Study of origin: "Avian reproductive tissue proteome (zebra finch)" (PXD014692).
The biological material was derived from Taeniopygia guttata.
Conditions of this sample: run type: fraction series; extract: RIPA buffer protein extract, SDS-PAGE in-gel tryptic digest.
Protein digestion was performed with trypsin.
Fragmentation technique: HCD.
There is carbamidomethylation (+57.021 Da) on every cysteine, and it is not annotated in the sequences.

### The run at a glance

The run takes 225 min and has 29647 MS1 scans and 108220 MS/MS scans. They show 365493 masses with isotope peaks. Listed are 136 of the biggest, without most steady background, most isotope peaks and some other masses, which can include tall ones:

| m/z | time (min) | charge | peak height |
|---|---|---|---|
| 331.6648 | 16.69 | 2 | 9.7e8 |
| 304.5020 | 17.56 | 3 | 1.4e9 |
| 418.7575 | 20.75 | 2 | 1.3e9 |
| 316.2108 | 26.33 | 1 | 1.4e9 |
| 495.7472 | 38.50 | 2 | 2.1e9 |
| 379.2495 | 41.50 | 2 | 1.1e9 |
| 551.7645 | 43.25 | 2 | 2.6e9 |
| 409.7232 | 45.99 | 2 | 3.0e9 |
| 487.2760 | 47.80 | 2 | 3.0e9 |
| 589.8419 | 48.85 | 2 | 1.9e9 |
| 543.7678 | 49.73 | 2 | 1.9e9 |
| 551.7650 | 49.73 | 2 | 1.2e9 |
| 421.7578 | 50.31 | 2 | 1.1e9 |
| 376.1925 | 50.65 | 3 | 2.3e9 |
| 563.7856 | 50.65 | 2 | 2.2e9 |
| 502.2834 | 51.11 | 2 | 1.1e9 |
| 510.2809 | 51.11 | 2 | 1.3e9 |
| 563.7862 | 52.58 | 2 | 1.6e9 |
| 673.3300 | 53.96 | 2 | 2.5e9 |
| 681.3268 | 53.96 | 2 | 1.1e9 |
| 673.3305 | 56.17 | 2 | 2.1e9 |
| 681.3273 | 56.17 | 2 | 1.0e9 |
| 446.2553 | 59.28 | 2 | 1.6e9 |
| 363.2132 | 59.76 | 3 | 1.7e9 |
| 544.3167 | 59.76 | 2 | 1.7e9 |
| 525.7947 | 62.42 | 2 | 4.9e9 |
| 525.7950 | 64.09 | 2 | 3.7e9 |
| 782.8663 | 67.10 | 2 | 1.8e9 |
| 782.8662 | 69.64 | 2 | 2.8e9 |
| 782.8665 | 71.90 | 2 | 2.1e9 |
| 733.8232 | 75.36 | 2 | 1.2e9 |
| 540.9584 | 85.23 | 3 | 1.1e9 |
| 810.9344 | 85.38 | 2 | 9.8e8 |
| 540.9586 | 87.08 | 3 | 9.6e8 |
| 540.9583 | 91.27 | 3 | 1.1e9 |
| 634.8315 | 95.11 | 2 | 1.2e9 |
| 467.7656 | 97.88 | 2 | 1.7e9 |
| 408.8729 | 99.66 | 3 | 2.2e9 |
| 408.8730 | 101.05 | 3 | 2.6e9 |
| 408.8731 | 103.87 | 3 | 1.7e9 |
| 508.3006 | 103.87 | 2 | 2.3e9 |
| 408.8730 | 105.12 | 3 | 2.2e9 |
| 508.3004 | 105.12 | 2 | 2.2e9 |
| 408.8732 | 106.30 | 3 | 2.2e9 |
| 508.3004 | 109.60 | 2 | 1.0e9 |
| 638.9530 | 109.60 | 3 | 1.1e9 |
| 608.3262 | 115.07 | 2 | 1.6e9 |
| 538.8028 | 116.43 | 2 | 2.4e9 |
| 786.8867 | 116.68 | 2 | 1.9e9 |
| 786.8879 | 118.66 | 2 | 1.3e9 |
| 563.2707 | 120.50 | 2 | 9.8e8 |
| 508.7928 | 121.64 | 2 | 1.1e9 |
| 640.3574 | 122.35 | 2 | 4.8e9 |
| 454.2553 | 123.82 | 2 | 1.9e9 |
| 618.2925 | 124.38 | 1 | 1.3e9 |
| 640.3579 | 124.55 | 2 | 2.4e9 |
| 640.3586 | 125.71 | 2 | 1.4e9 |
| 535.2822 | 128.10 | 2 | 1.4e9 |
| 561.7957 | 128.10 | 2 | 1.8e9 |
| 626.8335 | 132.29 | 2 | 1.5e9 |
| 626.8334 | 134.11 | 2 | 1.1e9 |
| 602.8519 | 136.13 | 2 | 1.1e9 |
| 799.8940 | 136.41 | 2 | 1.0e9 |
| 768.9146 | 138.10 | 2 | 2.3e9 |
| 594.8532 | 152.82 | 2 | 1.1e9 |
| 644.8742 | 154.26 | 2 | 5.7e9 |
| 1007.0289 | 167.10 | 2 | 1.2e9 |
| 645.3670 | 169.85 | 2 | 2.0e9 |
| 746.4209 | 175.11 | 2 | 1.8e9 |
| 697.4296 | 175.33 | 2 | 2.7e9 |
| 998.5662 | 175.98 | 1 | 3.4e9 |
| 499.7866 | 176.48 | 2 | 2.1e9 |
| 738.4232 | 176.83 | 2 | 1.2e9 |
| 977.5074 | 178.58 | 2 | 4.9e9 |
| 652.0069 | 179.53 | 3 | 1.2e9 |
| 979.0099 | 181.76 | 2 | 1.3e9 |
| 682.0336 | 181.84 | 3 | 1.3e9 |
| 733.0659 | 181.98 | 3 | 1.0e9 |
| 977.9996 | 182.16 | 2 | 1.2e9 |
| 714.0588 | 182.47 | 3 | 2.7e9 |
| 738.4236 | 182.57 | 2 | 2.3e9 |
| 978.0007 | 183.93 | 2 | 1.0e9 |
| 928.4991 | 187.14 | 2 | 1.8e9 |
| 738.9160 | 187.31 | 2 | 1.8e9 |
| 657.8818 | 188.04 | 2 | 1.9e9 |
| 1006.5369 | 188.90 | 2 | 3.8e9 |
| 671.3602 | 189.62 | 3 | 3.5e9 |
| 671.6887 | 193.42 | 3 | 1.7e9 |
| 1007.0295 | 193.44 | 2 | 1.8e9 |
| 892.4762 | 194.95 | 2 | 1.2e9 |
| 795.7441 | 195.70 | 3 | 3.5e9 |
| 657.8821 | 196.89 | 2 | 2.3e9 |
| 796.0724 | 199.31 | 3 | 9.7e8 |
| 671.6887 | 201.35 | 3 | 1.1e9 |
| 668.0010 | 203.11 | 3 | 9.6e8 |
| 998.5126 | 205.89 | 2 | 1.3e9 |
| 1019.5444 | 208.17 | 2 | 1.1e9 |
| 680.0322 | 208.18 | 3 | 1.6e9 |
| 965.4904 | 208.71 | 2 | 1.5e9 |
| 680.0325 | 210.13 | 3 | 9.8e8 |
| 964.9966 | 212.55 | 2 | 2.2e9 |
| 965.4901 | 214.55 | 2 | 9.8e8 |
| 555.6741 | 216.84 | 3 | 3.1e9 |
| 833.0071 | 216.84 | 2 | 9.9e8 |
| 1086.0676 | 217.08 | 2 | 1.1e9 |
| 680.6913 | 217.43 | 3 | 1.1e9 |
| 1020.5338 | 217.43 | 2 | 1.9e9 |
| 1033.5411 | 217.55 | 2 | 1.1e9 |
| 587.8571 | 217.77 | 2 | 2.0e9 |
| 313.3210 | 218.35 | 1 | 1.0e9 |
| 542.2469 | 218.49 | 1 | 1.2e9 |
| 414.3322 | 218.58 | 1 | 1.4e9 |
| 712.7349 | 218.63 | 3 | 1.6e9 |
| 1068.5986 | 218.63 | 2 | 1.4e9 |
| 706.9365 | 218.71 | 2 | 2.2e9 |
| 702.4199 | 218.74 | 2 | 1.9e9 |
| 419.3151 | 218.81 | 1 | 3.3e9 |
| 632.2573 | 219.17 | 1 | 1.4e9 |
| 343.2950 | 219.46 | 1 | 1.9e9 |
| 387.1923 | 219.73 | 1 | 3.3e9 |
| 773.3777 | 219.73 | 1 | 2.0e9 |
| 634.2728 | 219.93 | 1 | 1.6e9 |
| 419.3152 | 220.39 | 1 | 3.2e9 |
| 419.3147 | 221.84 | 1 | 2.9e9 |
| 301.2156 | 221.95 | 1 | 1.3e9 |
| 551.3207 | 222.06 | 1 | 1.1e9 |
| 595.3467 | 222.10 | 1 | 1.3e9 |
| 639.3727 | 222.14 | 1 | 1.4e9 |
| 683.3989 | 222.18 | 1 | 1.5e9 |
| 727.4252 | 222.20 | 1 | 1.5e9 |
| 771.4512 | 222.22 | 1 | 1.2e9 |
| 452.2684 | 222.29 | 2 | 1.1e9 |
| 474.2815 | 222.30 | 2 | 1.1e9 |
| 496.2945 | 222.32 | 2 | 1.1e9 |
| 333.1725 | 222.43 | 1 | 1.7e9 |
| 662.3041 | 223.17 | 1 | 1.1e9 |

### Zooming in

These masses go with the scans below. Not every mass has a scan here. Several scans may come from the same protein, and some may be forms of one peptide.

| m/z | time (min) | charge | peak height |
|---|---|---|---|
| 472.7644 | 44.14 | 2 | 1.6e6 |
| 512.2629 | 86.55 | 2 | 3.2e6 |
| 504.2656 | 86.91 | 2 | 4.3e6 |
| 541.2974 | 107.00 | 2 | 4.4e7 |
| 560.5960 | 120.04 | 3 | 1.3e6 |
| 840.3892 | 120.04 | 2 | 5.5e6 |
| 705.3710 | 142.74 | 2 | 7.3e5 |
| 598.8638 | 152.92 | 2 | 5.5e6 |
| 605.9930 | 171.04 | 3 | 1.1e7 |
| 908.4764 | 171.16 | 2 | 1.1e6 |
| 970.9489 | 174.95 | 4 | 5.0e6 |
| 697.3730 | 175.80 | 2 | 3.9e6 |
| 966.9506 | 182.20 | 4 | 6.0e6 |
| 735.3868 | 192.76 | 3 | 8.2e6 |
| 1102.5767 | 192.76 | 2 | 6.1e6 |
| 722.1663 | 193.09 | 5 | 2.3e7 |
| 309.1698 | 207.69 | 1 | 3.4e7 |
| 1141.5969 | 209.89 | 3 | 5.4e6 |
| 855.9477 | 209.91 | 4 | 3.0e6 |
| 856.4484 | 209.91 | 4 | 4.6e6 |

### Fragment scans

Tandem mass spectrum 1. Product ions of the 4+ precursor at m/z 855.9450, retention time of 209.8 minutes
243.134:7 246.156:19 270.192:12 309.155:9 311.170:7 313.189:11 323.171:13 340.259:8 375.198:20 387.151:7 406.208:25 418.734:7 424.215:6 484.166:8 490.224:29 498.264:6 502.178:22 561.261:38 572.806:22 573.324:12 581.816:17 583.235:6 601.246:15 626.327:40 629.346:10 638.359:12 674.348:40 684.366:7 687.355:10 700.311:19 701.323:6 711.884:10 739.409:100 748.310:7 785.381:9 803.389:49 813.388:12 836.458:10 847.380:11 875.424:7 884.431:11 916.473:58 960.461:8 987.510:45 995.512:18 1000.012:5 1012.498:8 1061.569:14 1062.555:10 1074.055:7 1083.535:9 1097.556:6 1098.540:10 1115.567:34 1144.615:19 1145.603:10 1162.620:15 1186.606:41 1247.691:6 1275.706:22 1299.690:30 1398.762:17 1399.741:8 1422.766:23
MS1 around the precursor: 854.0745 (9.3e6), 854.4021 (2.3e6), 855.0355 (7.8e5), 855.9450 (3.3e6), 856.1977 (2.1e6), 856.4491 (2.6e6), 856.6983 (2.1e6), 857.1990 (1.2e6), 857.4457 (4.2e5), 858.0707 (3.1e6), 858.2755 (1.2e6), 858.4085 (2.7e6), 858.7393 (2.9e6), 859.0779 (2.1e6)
Candidate sequences:
  RLPGSDLPPQTIFPSSDDVVLAQALELADEAR (confidence 0.99)
Protein: Ubiquitin thioesterase OTU (YOD1, H0YS37)
Assignments:
  243.134 internal-LE
  246.156 y2
  270.192 b2
  313.189 internal-LAQ
  323.171 internal-PPQ
  375.198 y3
  387.151 internal-PSSD
  418.734 b8(2+)
  490.224 y4
  502.178 internal-PSSDD
  561.261 y5
  572.806 b11-H2O(2+)
  581.816 b11(2+)
  601.246 internal-PSSDDV
  626.327 b6
  629.346 b12-H2O(2+)
  638.359 b12(2+)
  674.348 y6
  711.884 b13(2+)
  739.409 b7
  785.381 y7-H2O
  803.389 y7
  836.458 b8
  916.473 y8
  987.510 y9
  1000.012 y19(2+)
  1061.569 b10
  1097.556 y10-H2O
  1098.540 y10-NH3
  1115.567 y10
  1144.615 b11-H2O
  1145.603 b11-NH3
  1162.620 b11
  1186.606 y11
  1275.706 b12
  1299.690 y12
  1398.762 y13
  1422.766 b13

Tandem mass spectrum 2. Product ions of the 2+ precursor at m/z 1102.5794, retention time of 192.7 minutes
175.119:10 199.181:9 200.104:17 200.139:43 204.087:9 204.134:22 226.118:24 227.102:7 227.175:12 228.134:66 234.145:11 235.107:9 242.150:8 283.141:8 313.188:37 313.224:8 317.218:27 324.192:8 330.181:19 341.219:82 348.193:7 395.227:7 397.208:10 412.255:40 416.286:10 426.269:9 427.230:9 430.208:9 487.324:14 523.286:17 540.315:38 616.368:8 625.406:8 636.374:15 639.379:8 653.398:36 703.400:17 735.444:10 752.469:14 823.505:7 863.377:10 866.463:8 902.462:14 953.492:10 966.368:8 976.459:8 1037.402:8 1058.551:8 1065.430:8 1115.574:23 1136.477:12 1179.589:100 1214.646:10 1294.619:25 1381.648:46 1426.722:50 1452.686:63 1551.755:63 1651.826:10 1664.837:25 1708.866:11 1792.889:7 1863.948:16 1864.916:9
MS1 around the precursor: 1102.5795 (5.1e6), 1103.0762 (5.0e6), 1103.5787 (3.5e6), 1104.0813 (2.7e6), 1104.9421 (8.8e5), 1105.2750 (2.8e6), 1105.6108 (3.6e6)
Candidate sequences:
  NLIAQIVASDPESYSEAVLGK (confidence 0.99)
Protein: Ubiquitin thioesterase OTU (YOD1, H0YS37)
Assignments:
  199.181 internal-LI-CO
  200.104 internal-AQ
  200.139 a2
  204.134 y2
  227.102 internal-PE
  227.175 internal-LI
  228.134 b2
  242.150 internal-QI
  313.188 internal-IAQ
  313.224 a3
  317.218 y3
  324.192 b3-NH3
  341.219 b3
  395.227 b4-NH3
  412.255 b4
  416.286 y4
  426.269 internal-LIAQ
  487.324 y5
  523.286 b5-NH3
  540.315 b5
  616.368 y6
  625.406 a6
  636.374 b6-NH3
  653.398 b6
  703.400 y7
  735.444 b7-NH3
  752.469 b7
  823.505 b8
  866.463 y8
  953.492 y9
  1179.589 y11
  1294.619 y12
  1381.648 y13
  1452.686 y14
  1551.755 y15
  1664.837 y16
  1792.889 y17
  1863.948 y18

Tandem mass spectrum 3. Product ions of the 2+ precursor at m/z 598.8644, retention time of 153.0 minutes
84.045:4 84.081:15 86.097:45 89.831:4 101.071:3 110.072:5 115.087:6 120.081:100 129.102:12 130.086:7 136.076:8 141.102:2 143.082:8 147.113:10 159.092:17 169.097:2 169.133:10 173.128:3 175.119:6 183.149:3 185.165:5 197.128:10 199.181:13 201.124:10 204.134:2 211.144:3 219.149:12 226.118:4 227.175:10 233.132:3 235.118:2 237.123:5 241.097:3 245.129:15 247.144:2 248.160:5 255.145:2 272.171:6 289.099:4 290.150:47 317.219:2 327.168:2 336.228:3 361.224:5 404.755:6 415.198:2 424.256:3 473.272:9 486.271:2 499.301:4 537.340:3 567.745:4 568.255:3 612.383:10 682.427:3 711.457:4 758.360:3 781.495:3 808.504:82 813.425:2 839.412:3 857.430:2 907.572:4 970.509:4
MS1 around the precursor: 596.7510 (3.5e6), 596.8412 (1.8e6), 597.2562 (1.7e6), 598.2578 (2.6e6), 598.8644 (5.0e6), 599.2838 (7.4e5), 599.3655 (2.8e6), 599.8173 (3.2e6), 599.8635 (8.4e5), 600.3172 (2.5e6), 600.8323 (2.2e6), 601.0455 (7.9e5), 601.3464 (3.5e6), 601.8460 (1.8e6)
Candidate sequences:
  AAFVPVLNIPR (confidence 0.99)
Protein: Prune exopolyphosphatase 1 (PRUNE1, H0Z2X1)
Assignments:
  86.097 imm. L/I
  115.087 a2
  120.081 imm. F
  143.082 b2
  169.133 internal-VP-CO
  175.119 y1
  183.149 internal-IP-CO
  197.128 internal-VP
  211.144 internal-IP
  219.149 internal-FV-CO
  247.144 internal-FV
  255.145 y2-NH3
  272.171 y2
  290.150 b3
  404.755 y7(2+)
  424.256 internal-PVLN
  486.271 b5
  499.301 y4
  537.340 internal-PVLNI
  612.383 y5
  711.457 y6
  808.504 y7
  907.572 y8

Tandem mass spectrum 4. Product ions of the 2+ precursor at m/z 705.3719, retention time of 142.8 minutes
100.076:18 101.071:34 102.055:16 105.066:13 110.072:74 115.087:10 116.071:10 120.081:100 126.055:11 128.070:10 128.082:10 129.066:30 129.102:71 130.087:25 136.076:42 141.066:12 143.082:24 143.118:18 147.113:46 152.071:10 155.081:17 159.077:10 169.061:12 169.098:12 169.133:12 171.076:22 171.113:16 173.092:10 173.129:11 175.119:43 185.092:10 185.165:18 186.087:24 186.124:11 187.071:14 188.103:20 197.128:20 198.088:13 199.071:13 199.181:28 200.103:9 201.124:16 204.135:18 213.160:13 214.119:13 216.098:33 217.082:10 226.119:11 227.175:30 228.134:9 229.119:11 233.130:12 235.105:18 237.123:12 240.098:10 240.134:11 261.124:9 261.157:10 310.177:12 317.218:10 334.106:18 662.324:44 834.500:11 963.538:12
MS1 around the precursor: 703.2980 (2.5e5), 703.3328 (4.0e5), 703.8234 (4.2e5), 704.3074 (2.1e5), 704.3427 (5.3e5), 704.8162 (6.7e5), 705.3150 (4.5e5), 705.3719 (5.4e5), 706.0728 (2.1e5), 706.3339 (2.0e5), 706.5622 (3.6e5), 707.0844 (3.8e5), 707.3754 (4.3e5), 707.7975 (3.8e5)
Candidate sequences:
  GEM[Oxidation]LEIVQAIYK (confidence 0.99)
Protein: Hippocalcin-like protein 1 (HPCAL1, B5FZ84)
Assignments:
  101.071 imm. Q
  102.055 imm. E
  129.102 y1-H2O
  130.087 y1-NH3
  136.076 imm. Y
  147.113 y1
  159.077 a2
  169.061 b2-H2O
  187.071 b2
  310.177 y2
  334.106 b3
  834.500 y7
  963.538 y8

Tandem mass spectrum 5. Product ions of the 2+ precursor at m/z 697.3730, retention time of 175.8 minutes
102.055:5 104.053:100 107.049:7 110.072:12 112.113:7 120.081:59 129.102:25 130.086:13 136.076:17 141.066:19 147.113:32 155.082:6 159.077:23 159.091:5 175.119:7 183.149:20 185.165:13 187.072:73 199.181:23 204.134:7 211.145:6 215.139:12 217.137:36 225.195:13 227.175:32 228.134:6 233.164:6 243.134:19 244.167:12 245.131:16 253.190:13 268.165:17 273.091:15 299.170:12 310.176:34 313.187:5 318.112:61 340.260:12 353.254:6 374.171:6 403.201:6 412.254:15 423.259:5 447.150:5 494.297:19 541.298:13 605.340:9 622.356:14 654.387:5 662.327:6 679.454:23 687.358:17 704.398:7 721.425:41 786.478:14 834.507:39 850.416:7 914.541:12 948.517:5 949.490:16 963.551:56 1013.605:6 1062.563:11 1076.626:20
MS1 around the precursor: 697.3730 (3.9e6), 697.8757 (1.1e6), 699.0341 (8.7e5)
Against scan 4, this peptide measures about 16.00 Da lighter. Shared peaks include that scan's b2, y1, y2, y7 and y8. Shifted by that mass: that scan's b3 to 318.112.
Candidate sequences:
  GEMLEIVQAIYK (confidence 0.99)
Protein: Hippocalcin-like protein 1 (HPCAL1, B5FZ84)
Assignments:
  102.055 imm. E
  104.053 imm. M
  129.102 y1-H2O
  130.086 y1-NH3
  136.076 imm. Y
  147.113 y1
  159.077 a2
  187.072 b2
  215.139 internal-LE-CO
  217.137 internal-ML-CO
  228.134 internal-VQ
  243.134 internal-LE
  245.131 internal-ML
  299.170 internal-VQA
  310.176 y2
  313.187 internal-QAI
  318.112 b3
  374.171 internal-EML
  412.254 internal-IVQA
  423.259 y3
  494.297 y4
  622.356 y5
  704.398 y6-NH3
  721.425 y6
  834.507 y7
  963.551 y8
  1076.626 y9
Looks chimeric with: GPLLVQGLTLGGLR, 2+, precursor 697.43. Ions: b2 155.082, y1 175.119, b3 268.165, y8 786.478, y9 914.541, y10 1013.605

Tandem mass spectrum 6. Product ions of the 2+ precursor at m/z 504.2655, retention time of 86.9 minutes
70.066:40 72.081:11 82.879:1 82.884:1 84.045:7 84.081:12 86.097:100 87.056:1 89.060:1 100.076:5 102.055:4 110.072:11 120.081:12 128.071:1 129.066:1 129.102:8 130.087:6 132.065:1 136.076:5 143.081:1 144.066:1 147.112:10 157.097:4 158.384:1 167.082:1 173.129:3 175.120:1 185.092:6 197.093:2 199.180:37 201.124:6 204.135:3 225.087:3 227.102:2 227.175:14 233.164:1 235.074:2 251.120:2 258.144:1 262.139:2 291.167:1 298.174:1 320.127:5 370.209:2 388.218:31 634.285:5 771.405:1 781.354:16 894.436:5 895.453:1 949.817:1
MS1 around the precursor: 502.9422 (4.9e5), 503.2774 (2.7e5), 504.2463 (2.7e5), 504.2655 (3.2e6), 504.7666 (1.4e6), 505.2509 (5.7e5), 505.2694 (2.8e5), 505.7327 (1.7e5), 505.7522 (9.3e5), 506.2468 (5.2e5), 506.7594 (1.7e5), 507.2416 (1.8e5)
Candidate sequences:
  ILFMDPSGK (confidence 0.99)
Protein: Thioredoxin domain-containing protein 12 (TXNDC12, H0ZF00)
Assignments:
  70.066 imm. P
  84.081 imm. K-NH3
  86.097 imm. L/I
  120.081 imm. F
  129.102 y1-H2O
  130.087 y1-NH3
  147.112 y1
  157.097 internal-PS-CO
  167.082 internal-PS-H2O
  185.092 internal-PS
  199.180 a2
  204.135 y2
  227.175 b2
  291.167 y3
  370.209 y4-H2O
  388.218 y4
  634.285 y6
  781.354 y7
  894.436 y8

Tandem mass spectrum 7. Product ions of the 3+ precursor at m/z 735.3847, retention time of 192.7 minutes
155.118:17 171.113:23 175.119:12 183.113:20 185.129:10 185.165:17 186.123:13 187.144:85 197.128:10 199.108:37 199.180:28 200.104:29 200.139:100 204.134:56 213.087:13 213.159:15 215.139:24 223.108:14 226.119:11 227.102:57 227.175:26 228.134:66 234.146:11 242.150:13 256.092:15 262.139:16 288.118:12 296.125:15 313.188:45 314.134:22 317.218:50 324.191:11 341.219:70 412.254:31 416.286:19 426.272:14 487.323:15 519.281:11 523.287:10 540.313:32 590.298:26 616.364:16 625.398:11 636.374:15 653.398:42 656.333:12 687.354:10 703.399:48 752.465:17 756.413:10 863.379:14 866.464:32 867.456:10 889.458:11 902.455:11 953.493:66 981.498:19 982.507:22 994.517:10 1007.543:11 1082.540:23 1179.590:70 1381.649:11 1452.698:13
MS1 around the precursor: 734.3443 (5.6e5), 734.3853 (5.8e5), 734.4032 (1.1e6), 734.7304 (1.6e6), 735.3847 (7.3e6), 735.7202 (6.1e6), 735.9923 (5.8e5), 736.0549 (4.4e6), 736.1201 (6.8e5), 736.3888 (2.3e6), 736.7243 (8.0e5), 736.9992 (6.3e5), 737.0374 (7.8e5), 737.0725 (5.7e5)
The same neutral mass as scan 2, at another charge and at about the same time. The peaks in common include scan 2's y5, y6, y7, y8, y9, y11, y13 and y14.
Candidate sequences:
  NLIAQIVASDPESYSEAVLGK (confidence 0.99)
Protein: Ubiquitin thioesterase OTU (YOD1, H0YS37)
Assignments:
  171.113 internal-VA
  185.129 internal-IA
  185.165 internal-IV-CO
  186.123 y2-H2O
  199.108 internal-PE-CO
  199.180 internal-LI-CO
  200.104 internal-AQ
  200.139 a2
  204.134 y2
  213.087 internal-DP
  213.159 internal-IV
  227.102 internal-PE
  227.175 internal-LI
  228.134 b2
  242.150 internal-QI
  288.118 internal-SEA
  296.125 internal-PES-H2O
  313.188 internal-IAQ
  314.134 internal-PES
  317.218 y3
  324.191 b3-NH3
  341.219 b3
  412.254 b4
  416.286 y4
  426.272 internal-LIAQ
  487.323 y5
  523.287 b5-NH3
  540.313 b5
  590.298 y11(2+)
  616.364 y6
  636.374 b6-NH3
  653.398 b6
  703.399 y7
  752.465 b7
  866.464 y8
  953.493 y9
  1007.543 b10-H2O
  1082.540 y10
  1179.590 y11
  1381.649 y13
  1452.698 y14

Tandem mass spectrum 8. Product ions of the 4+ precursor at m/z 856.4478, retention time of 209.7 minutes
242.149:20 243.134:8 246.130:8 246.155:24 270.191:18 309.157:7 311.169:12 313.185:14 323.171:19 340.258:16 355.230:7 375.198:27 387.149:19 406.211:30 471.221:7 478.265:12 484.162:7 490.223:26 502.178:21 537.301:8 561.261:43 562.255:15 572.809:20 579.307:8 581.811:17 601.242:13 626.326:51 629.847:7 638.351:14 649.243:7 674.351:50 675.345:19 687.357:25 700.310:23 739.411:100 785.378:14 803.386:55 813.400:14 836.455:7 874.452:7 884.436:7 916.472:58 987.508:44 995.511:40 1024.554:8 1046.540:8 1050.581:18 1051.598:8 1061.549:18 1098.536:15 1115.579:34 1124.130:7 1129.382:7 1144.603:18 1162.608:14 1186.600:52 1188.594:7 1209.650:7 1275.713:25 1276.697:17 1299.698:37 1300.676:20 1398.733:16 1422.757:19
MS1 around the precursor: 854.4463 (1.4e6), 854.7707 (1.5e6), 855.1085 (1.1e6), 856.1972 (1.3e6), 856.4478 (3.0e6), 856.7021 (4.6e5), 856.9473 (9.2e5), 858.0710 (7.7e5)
Candidate sequences:
  RLPGSDLPPQTIFPSSDDVVLAQALELADEAR via the M+2 peak (confidence 0.99)
Protein: Ubiquitin thioesterase OTU (YOD1, H0YS37)
Assignments:
  243.134 internal-LE
  246.155 y2
  270.191 b2
  313.185 internal-LAQ
  323.171 internal-PPQ
  375.198 y3
  387.149 internal-PSSD
  490.223 y4
  502.178 internal-PSSDD
  537.301 internal-PPQTI
  561.261 y5
  572.809 b11-H2O(2+)
  581.811 b11(2+)
  601.242 internal-PSSDDV
  626.326 b6
  629.847 b12-NH3(2+)
  638.351 b12(2+)
  674.351 y6
  739.411 b7
  785.378 y7-H2O
  803.386 y7
  836.455 b8
  916.472 y8
  987.508 y9
  1061.549 b20(2+)
  1098.536 y10-NH3
  1115.579 y10
  1144.603 b11-H2O
  1162.608 b11
  1186.600 y11
  1275.713 b12
  1299.698 y12
  1300.676 b25-H2O(2+)
  1398.733 y13
  1422.757 b13

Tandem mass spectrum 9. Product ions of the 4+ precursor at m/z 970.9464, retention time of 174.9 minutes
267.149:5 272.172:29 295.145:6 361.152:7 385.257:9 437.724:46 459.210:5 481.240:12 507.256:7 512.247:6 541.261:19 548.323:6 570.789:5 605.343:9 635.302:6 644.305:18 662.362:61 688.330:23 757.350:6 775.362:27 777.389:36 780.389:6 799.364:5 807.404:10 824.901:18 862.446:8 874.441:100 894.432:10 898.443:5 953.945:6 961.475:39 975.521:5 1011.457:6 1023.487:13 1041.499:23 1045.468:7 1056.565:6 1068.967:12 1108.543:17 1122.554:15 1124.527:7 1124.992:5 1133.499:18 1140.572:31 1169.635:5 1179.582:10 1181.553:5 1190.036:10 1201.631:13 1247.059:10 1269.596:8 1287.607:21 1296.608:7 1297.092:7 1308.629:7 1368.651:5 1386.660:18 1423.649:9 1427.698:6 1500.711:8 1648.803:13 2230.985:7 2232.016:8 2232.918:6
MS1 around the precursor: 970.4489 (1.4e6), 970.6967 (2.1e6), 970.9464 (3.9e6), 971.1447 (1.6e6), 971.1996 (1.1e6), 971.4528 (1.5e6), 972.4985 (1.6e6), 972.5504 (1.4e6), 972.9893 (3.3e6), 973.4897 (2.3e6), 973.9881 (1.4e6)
Candidate sequences:
  EISELAHNFVM[Oxidation]VNLEDDEEPKDEAFSPDGGYIPR via the M+2 peak (confidence 0.99)
Protein: Thioredoxin domain-containing protein 12 (TXNDC12, H0ZF00)
Assignments:
  272.172 y2
  361.152 internal-M[Oxidation]VN
  385.257 y3
  437.724 y8(2+)
  459.210 b4
  481.240 y9(2+)
  512.247 b9-H2O(2+)
  541.261 internal-PKDEA
  548.323 y4
  570.789 b10(2+)
  605.343 y5
  635.302 b11-H2O(2+)
  644.305 b11(2+)
  662.362 y6
  688.330 internal-PKDEAF
  777.389 y7
  780.389 b7
  807.404 b14(2+)
  824.901 y15(2+)
  874.441 y8
  894.432 b8
  953.945 y17(2+)
  961.475 y9
  1011.457 y18(2+)
  1023.487 b9-H2O
  1041.499 b9
  1068.967 y19(2+)
  1108.543 y10
  1122.554 b10-H2O
  1124.992 y20-NH3(2+)
  1133.499 y20(2+)
  1140.572 b10
  1179.582 y11
  1190.036 y21(2+)
  1247.059 y22(2+)
  1269.596 b11-H2O
  1287.607 b11
  1308.629 y12
  1368.651 b12-H2O
  1386.660 b12
  1423.649 y13
  1500.711 b13
  1648.803 y15
  2230.985 b19

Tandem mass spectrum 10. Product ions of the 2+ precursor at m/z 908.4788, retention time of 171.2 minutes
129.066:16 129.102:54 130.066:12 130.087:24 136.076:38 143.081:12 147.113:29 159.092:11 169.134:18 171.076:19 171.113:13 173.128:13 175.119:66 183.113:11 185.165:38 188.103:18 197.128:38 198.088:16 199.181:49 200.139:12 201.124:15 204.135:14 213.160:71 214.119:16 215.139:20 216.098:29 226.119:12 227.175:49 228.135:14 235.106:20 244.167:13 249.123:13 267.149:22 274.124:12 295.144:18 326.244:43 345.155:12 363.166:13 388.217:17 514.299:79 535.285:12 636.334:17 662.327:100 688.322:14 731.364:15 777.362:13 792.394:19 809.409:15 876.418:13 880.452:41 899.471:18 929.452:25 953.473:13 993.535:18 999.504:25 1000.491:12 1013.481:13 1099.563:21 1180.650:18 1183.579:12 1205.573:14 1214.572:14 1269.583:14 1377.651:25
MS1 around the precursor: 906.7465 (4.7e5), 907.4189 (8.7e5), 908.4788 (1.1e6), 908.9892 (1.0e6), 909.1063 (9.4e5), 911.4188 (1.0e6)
Candidate sequences:
  VLLIYDGIHYDPLER (confidence 0.90)
Protein: Ubiquitin thioesterase OTU (YOD1, H0YS37)
Assignments:
  136.076 imm. Y
  175.119 y1
  185.165 a2
  213.160 b2
  326.244 b3
  514.299 y4
  792.394 y6
  899.471 p-H2O(2+)
  929.452 y7
  1099.563 y9
  1214.572 y10
  1377.651 y11

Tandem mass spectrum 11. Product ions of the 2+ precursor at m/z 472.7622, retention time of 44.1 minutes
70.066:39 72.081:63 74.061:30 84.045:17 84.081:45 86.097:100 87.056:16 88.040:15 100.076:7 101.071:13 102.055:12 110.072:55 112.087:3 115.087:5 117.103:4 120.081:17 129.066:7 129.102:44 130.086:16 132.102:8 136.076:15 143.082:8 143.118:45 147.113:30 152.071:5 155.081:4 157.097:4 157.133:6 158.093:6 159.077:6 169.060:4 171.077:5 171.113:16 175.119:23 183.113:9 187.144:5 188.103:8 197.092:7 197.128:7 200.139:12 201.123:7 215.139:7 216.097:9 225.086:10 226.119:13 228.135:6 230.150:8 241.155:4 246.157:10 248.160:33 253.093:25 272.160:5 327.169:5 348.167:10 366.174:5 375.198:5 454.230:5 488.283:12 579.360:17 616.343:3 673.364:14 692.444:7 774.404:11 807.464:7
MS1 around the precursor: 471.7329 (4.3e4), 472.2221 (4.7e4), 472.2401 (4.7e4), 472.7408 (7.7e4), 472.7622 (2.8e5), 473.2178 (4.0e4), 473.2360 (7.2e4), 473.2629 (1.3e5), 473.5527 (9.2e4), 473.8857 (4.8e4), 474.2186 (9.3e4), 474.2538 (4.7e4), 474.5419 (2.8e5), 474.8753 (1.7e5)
Candidate sequences:
  GLTGQLEAR (confidence 0.99)
Protein: Ubiquitin thioesterase OTU (YOD1, H0YS37)
Assignments:
  74.061 imm. T
  84.045 imm. E-H2O
  86.097 imm. L/I
  101.071 imm. Q
  102.055 imm. E
  112.087 imm. R-NH3
  143.118 a2
  158.093 y1-NH3
  171.113 b2
  175.119 y1
  246.157 y2
  272.160 b3
  375.198 y3
  488.283 y4
  616.343 y5
  673.364 y6
  774.404 y7

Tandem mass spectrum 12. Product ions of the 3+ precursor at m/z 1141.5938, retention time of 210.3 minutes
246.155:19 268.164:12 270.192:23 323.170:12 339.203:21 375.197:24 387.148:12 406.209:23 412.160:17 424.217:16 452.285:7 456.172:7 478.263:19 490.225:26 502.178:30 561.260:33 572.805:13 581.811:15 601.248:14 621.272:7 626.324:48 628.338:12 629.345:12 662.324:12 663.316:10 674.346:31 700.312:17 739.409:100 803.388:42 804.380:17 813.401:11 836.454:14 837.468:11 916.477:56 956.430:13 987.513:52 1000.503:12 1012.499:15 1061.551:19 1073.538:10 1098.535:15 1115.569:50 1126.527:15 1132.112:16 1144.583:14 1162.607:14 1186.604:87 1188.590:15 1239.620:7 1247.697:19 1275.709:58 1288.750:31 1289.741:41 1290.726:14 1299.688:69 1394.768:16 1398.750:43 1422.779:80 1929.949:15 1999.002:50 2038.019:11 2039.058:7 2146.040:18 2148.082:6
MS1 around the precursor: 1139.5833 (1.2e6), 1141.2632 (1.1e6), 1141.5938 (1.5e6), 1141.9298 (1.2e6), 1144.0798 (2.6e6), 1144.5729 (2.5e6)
Candidate sequences:
  RLPGSDLPPQTIFPSSDDVVLAQALELADEAR via the M+2 peak (confidence 0.99)
Protein: Ubiquitin thioesterase OTU (YOD1, H0YS37)
Assignments:
  246.155 y2
  268.164 internal-LPG
  270.192 b2
  323.170 internal-PPQ
  375.197 y3
  387.148 internal-PSSD
  424.217 internal-PPQT
  490.225 y4
  502.178 internal-PSSDD
  561.260 y5
  572.805 b11-H2O(2+)
  581.811 b11(2+)
  601.248 internal-PSSDDV
  626.324 b6
  629.345 b12-H2O(2+)
  674.346 y6
  739.409 b7
  803.388 y7
  836.454 b8
  916.477 y8
  987.513 y9
  1061.551 b20(2+)
  1073.538 y20(2+)
  1098.535 y10-NH3
  1115.569 y10
  1144.583 b22-H2O(2+)
  1162.607 b11
  1186.604 y11
  1275.709 b12
  1299.688 y12
  1398.750 y13
  1422.779 b13
  1999.002 y19
  2146.040 y20

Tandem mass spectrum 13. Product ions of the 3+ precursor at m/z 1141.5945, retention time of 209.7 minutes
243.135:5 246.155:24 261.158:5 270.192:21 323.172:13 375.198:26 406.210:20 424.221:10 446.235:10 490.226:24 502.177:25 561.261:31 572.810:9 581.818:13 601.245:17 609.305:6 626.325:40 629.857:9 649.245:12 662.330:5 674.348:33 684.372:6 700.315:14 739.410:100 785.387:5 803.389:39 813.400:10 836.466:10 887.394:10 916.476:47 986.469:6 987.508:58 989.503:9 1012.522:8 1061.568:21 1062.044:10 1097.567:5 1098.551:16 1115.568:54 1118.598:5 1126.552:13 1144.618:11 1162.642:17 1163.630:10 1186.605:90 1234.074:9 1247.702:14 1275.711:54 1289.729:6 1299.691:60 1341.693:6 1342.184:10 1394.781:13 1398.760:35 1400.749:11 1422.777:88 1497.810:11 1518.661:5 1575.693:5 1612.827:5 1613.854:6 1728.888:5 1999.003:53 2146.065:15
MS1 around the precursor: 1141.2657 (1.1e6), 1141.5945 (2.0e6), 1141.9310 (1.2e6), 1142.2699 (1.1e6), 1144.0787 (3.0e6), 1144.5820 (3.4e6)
Candidate sequences:
  RLPGSDLPPQTIFPSSDDVVLAQALELADEAR via the M+2 peak (confidence 0.99)
Protein: Ubiquitin thioesterase OTU (YOD1, H0YS37)
Assignments:
  243.135 internal-LE
  246.155 y2
  261.158 internal-IF
  270.192 b2
  323.172 internal-PPQ
  375.198 y3
  424.221 internal-PPQT
  490.226 y4
  502.177 internal-PSSDD
  561.261 y5
  572.810 b11-H2O(2+)
  581.818 b11(2+)
  601.245 internal-PSSDDV
  609.305 b6-NH3
  626.325 b6
  674.348 y6
  684.372 internal-PPQTIF
  739.410 b7
  785.387 y7-H2O
  803.389 y7
  836.466 b8
  916.476 y8
  987.508 y9
  1061.568 b10
  1097.567 y10-H2O
  1098.551 y10-NH3
  1115.568 y10
  1144.618 b11-H2O
  1186.605 y11
  1275.711 b12
  1299.691 y12
  1341.693 y25(2+)
  1342.184 y25(2+)+i
  1394.781 a13
  1398.760 y13
  1422.777 b13
  1497.810 y14
  1999.003 y19
  2146.065 y20

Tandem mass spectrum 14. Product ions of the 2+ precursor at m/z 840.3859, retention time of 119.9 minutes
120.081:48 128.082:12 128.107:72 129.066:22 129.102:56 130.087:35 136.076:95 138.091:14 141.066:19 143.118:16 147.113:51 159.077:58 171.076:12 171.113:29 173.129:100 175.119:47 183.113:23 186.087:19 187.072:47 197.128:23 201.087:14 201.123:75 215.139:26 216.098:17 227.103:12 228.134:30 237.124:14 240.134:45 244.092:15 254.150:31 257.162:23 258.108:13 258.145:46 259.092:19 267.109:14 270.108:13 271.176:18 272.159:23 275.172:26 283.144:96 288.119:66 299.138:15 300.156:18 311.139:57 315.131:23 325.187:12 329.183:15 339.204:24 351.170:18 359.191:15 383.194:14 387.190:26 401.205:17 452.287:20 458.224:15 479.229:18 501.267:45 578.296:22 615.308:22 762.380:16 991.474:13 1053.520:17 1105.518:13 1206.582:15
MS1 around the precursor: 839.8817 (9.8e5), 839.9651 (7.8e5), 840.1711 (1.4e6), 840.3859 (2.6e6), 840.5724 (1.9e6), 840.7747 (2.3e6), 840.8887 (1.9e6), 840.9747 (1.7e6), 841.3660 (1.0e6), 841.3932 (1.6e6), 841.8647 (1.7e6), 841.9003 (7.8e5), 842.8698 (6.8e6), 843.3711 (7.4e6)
Candidate sequences:
  YFYTNADQVVQGM[Oxidation]K (confidence 0.90)
Protein: Thioredoxin domain-containing protein 12 (TXNDC12, H0ZF00)
Assignments:
  120.081 imm. F
  129.102 y1-H2O
  130.087 y1-NH3
  136.076 imm. Y
  147.113 y1
  283.144 a2
  311.139 b2
  315.131 internal-ADQ
  351.170 y3
  479.229 y4
  578.296 y5
  1206.582 y11

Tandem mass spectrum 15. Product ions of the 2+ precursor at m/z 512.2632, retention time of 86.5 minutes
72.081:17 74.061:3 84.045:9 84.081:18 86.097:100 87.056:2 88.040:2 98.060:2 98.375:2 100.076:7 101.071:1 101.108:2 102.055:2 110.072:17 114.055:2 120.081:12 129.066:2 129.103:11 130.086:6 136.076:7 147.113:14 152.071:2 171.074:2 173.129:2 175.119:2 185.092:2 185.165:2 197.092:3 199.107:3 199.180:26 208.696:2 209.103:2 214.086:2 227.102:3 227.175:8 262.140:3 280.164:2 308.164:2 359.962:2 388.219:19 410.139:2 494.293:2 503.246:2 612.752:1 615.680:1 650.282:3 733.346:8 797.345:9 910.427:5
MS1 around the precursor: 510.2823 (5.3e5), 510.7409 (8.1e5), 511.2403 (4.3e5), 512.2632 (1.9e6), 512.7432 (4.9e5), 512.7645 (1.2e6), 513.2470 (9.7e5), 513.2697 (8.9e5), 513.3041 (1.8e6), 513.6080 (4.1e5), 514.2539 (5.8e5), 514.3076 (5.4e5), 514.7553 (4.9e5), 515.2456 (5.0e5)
Compared with scan 6, this peptide measures about 16.00 Da heavier. Recurring here: scan 6's b2, y1 and y4. Moved by the same mass: scan 6's y6 to 650.282, y7 to 797.345, y8 to 910.427.
Candidate sequences:
  ILFM[Oxidation]DPSGK (confidence 0.99)
Protein: Thioredoxin domain-containing protein 12 (TXNDC12, H0ZF00)
Assignments:
  84.081 imm. K-NH3
  86.097 imm. L/I
  88.040 imm. D
  101.108 imm. K
  120.081 imm. F
  129.103 y1-H2O
  130.086 y1-NH3
  147.113 y1
  185.092 internal-PS
  199.180 a2
  227.175 b2
  388.219 y4
  410.139 internal-FM[Oxidation]D
  503.246 y5
  650.282 y6
  733.346 y7-CH4SO
  797.345 y7
  910.427 y8

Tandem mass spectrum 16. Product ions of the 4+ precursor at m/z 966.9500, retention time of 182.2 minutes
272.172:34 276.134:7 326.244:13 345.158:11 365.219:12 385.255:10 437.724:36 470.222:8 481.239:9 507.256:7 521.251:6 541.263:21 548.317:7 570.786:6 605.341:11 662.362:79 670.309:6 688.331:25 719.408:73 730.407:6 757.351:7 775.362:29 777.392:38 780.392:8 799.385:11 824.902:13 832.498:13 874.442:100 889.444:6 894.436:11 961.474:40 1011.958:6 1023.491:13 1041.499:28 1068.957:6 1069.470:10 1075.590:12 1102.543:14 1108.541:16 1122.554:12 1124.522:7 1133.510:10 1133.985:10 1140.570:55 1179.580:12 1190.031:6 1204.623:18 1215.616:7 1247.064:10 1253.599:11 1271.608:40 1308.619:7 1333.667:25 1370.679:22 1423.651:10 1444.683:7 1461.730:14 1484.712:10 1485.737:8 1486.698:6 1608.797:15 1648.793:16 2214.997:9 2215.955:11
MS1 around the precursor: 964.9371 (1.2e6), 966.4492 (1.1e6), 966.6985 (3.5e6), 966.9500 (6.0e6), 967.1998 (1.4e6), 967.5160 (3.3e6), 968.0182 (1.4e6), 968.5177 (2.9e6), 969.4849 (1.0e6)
Candidate sequences:
  EISELAHNFVMVNLEDDEEPKDEAFSPDGGYIPR via the M+2 peak (confidence 0.98)
Protein: Thioredoxin domain-containing protein 12 (TXNDC12, H0ZF00)
Assignments:
  272.172 y2
  345.158 internal-MVN
  385.255 y3
  437.724 y8(2+)
  470.222 internal-EPKD
  481.239 y9(2+)
  521.251 b9(2+)
  541.263 internal-PKDEA
  548.317 y4
  570.786 b10(2+)
  605.341 y5
  662.362 y6
  688.331 internal-PKDEAF
  777.392 y7
  780.392 b7
  824.902 y15(2+)
  874.442 y8
  894.436 b8
  961.474 y9
  1023.491 b9-H2O
  1041.499 b9
  1068.957 y19(2+)
  1108.541 y10
  1122.554 b10-H2O
  1140.570 b10
  1179.580 y11
  1190.031 y21(2+)
  1247.064 y22(2+)
  1253.599 b11-H2O
  1271.608 b11
  1308.619 y12
  1370.679 b12
  1423.651 y13
  1484.712 b13
  1648.793 y15
  2214.997 b19

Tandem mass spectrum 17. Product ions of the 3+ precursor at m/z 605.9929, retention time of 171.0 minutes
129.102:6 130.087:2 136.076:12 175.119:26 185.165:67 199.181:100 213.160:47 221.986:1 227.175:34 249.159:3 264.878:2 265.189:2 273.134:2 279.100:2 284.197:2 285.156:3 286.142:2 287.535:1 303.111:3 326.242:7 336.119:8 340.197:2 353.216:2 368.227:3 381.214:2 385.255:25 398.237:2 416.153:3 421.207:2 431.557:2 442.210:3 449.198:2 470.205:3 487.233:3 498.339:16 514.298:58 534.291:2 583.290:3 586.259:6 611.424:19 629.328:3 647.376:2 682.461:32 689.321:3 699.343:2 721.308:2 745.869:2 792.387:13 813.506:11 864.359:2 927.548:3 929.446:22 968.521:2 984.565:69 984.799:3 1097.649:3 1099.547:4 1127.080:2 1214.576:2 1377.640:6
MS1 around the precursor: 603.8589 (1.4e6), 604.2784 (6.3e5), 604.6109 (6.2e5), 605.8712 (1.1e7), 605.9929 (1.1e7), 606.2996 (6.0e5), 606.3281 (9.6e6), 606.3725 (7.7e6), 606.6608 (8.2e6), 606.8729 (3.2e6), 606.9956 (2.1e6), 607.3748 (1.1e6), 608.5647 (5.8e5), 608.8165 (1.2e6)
The same neutral mass as scan 10, at another charge and at about the same time. Recurring here: scan 10's b3, y1, y4, y6, y7, y9, y10 and y11.
Candidate sequences:
  VLLIYDGIHYDPLER (confidence 0.99)
Protein: Ubiquitin thioesterase OTU (YOD1, H0YS37)
Assignments:
  136.076 imm. Y
  175.119 y1
  185.165 a2
  213.160 b2
  286.142 internal-DGI
  326.242 b3
  336.119 internal-YDG
  416.153 internal-HYD
  514.298 y4
  629.328 y5
  689.321 y11(2+)
  745.869 y12(2+)
  792.387 y6
  929.446 y7
  1099.547 y9
  1214.576 y10
  1377.640 y11
Looks chimeric with: LIGNMALLPIR, 2+, precursor 605.87. Ions: b2 227.175, b3 284.197, y3 385.255, b4 398.237, y4 498.339, y5 611.424, y6 682.461, y7 813.506, y8 927.548, y9 984.565, y10 1097.649

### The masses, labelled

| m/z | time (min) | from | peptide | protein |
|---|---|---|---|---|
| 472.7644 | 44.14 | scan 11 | GLTGQLEAR | YOD1 |
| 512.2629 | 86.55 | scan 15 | ILFM[Oxidation]DPSGK | TXNDC12 |
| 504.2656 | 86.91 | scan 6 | ILFMDPSGK | TXNDC12 |
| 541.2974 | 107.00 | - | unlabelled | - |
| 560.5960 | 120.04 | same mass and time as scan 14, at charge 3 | YFYTNADQVVQGM[Oxidation]K | TXNDC12 |
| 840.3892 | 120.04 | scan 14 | YFYTNADQVVQGM[Oxidation]K | TXNDC12 |
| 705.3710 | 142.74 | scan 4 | GEM[Oxidation]LEIVQAIYK | HPCAL1 |
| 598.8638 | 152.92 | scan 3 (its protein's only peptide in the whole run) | AAFVPVLNIPR | PRUNE1 (rests on one peptide) |
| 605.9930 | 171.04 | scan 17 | VLLIYDGIHYDPLER | YOD1 |
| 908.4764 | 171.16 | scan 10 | VLLIYDGIHYDPLER | YOD1 |
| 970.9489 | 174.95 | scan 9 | EISELAHNFVM[Oxidation]VNLEDDEEPKDEAFSPDGGYIPR via the M+2 peak | TXNDC12 |
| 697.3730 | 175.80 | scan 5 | GEMLEIVQAIYK | HPCAL1 |
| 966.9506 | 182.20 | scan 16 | EISELAHNFVMVNLEDDEEPKDEAFSPDGGYIPR via the M+2 peak | TXNDC12 |
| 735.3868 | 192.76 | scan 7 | NLIAQIVASDPESYSEAVLGK | YOD1 |
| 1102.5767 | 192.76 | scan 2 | NLIAQIVASDPESYSEAVLGK | YOD1 |
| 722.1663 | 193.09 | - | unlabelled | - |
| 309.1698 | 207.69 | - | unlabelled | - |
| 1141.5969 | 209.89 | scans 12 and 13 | RLPGSDLPPQTIFPSSDDVVLAQALELADEAR via the M+2 peak | YOD1 |
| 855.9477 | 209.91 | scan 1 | RLPGSDLPPQTIFPSSDDVVLAQALELADEAR | YOD1 |
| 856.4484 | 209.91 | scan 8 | RLPGSDLPPQTIFPSSDDVVLAQALELADEAR via the M+2 peak | YOD1 |

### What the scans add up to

- Scans 1, 2, 7, 8, 10, 11, 12, 13 and 17: 4 peptides of Ubiquitin thioesterase OTU (YOD1, H0YS37). These scans cover residues 140-160, 215-261 and 282-290 of its 304 residues.
- Scans 6, 9, 14, 15 and 16: 3 peptides of Thioredoxin domain-containing protein 12 (TXNDC12, H0ZF00). These scans cover residues 79-121 and 137-150 of its 170 residues.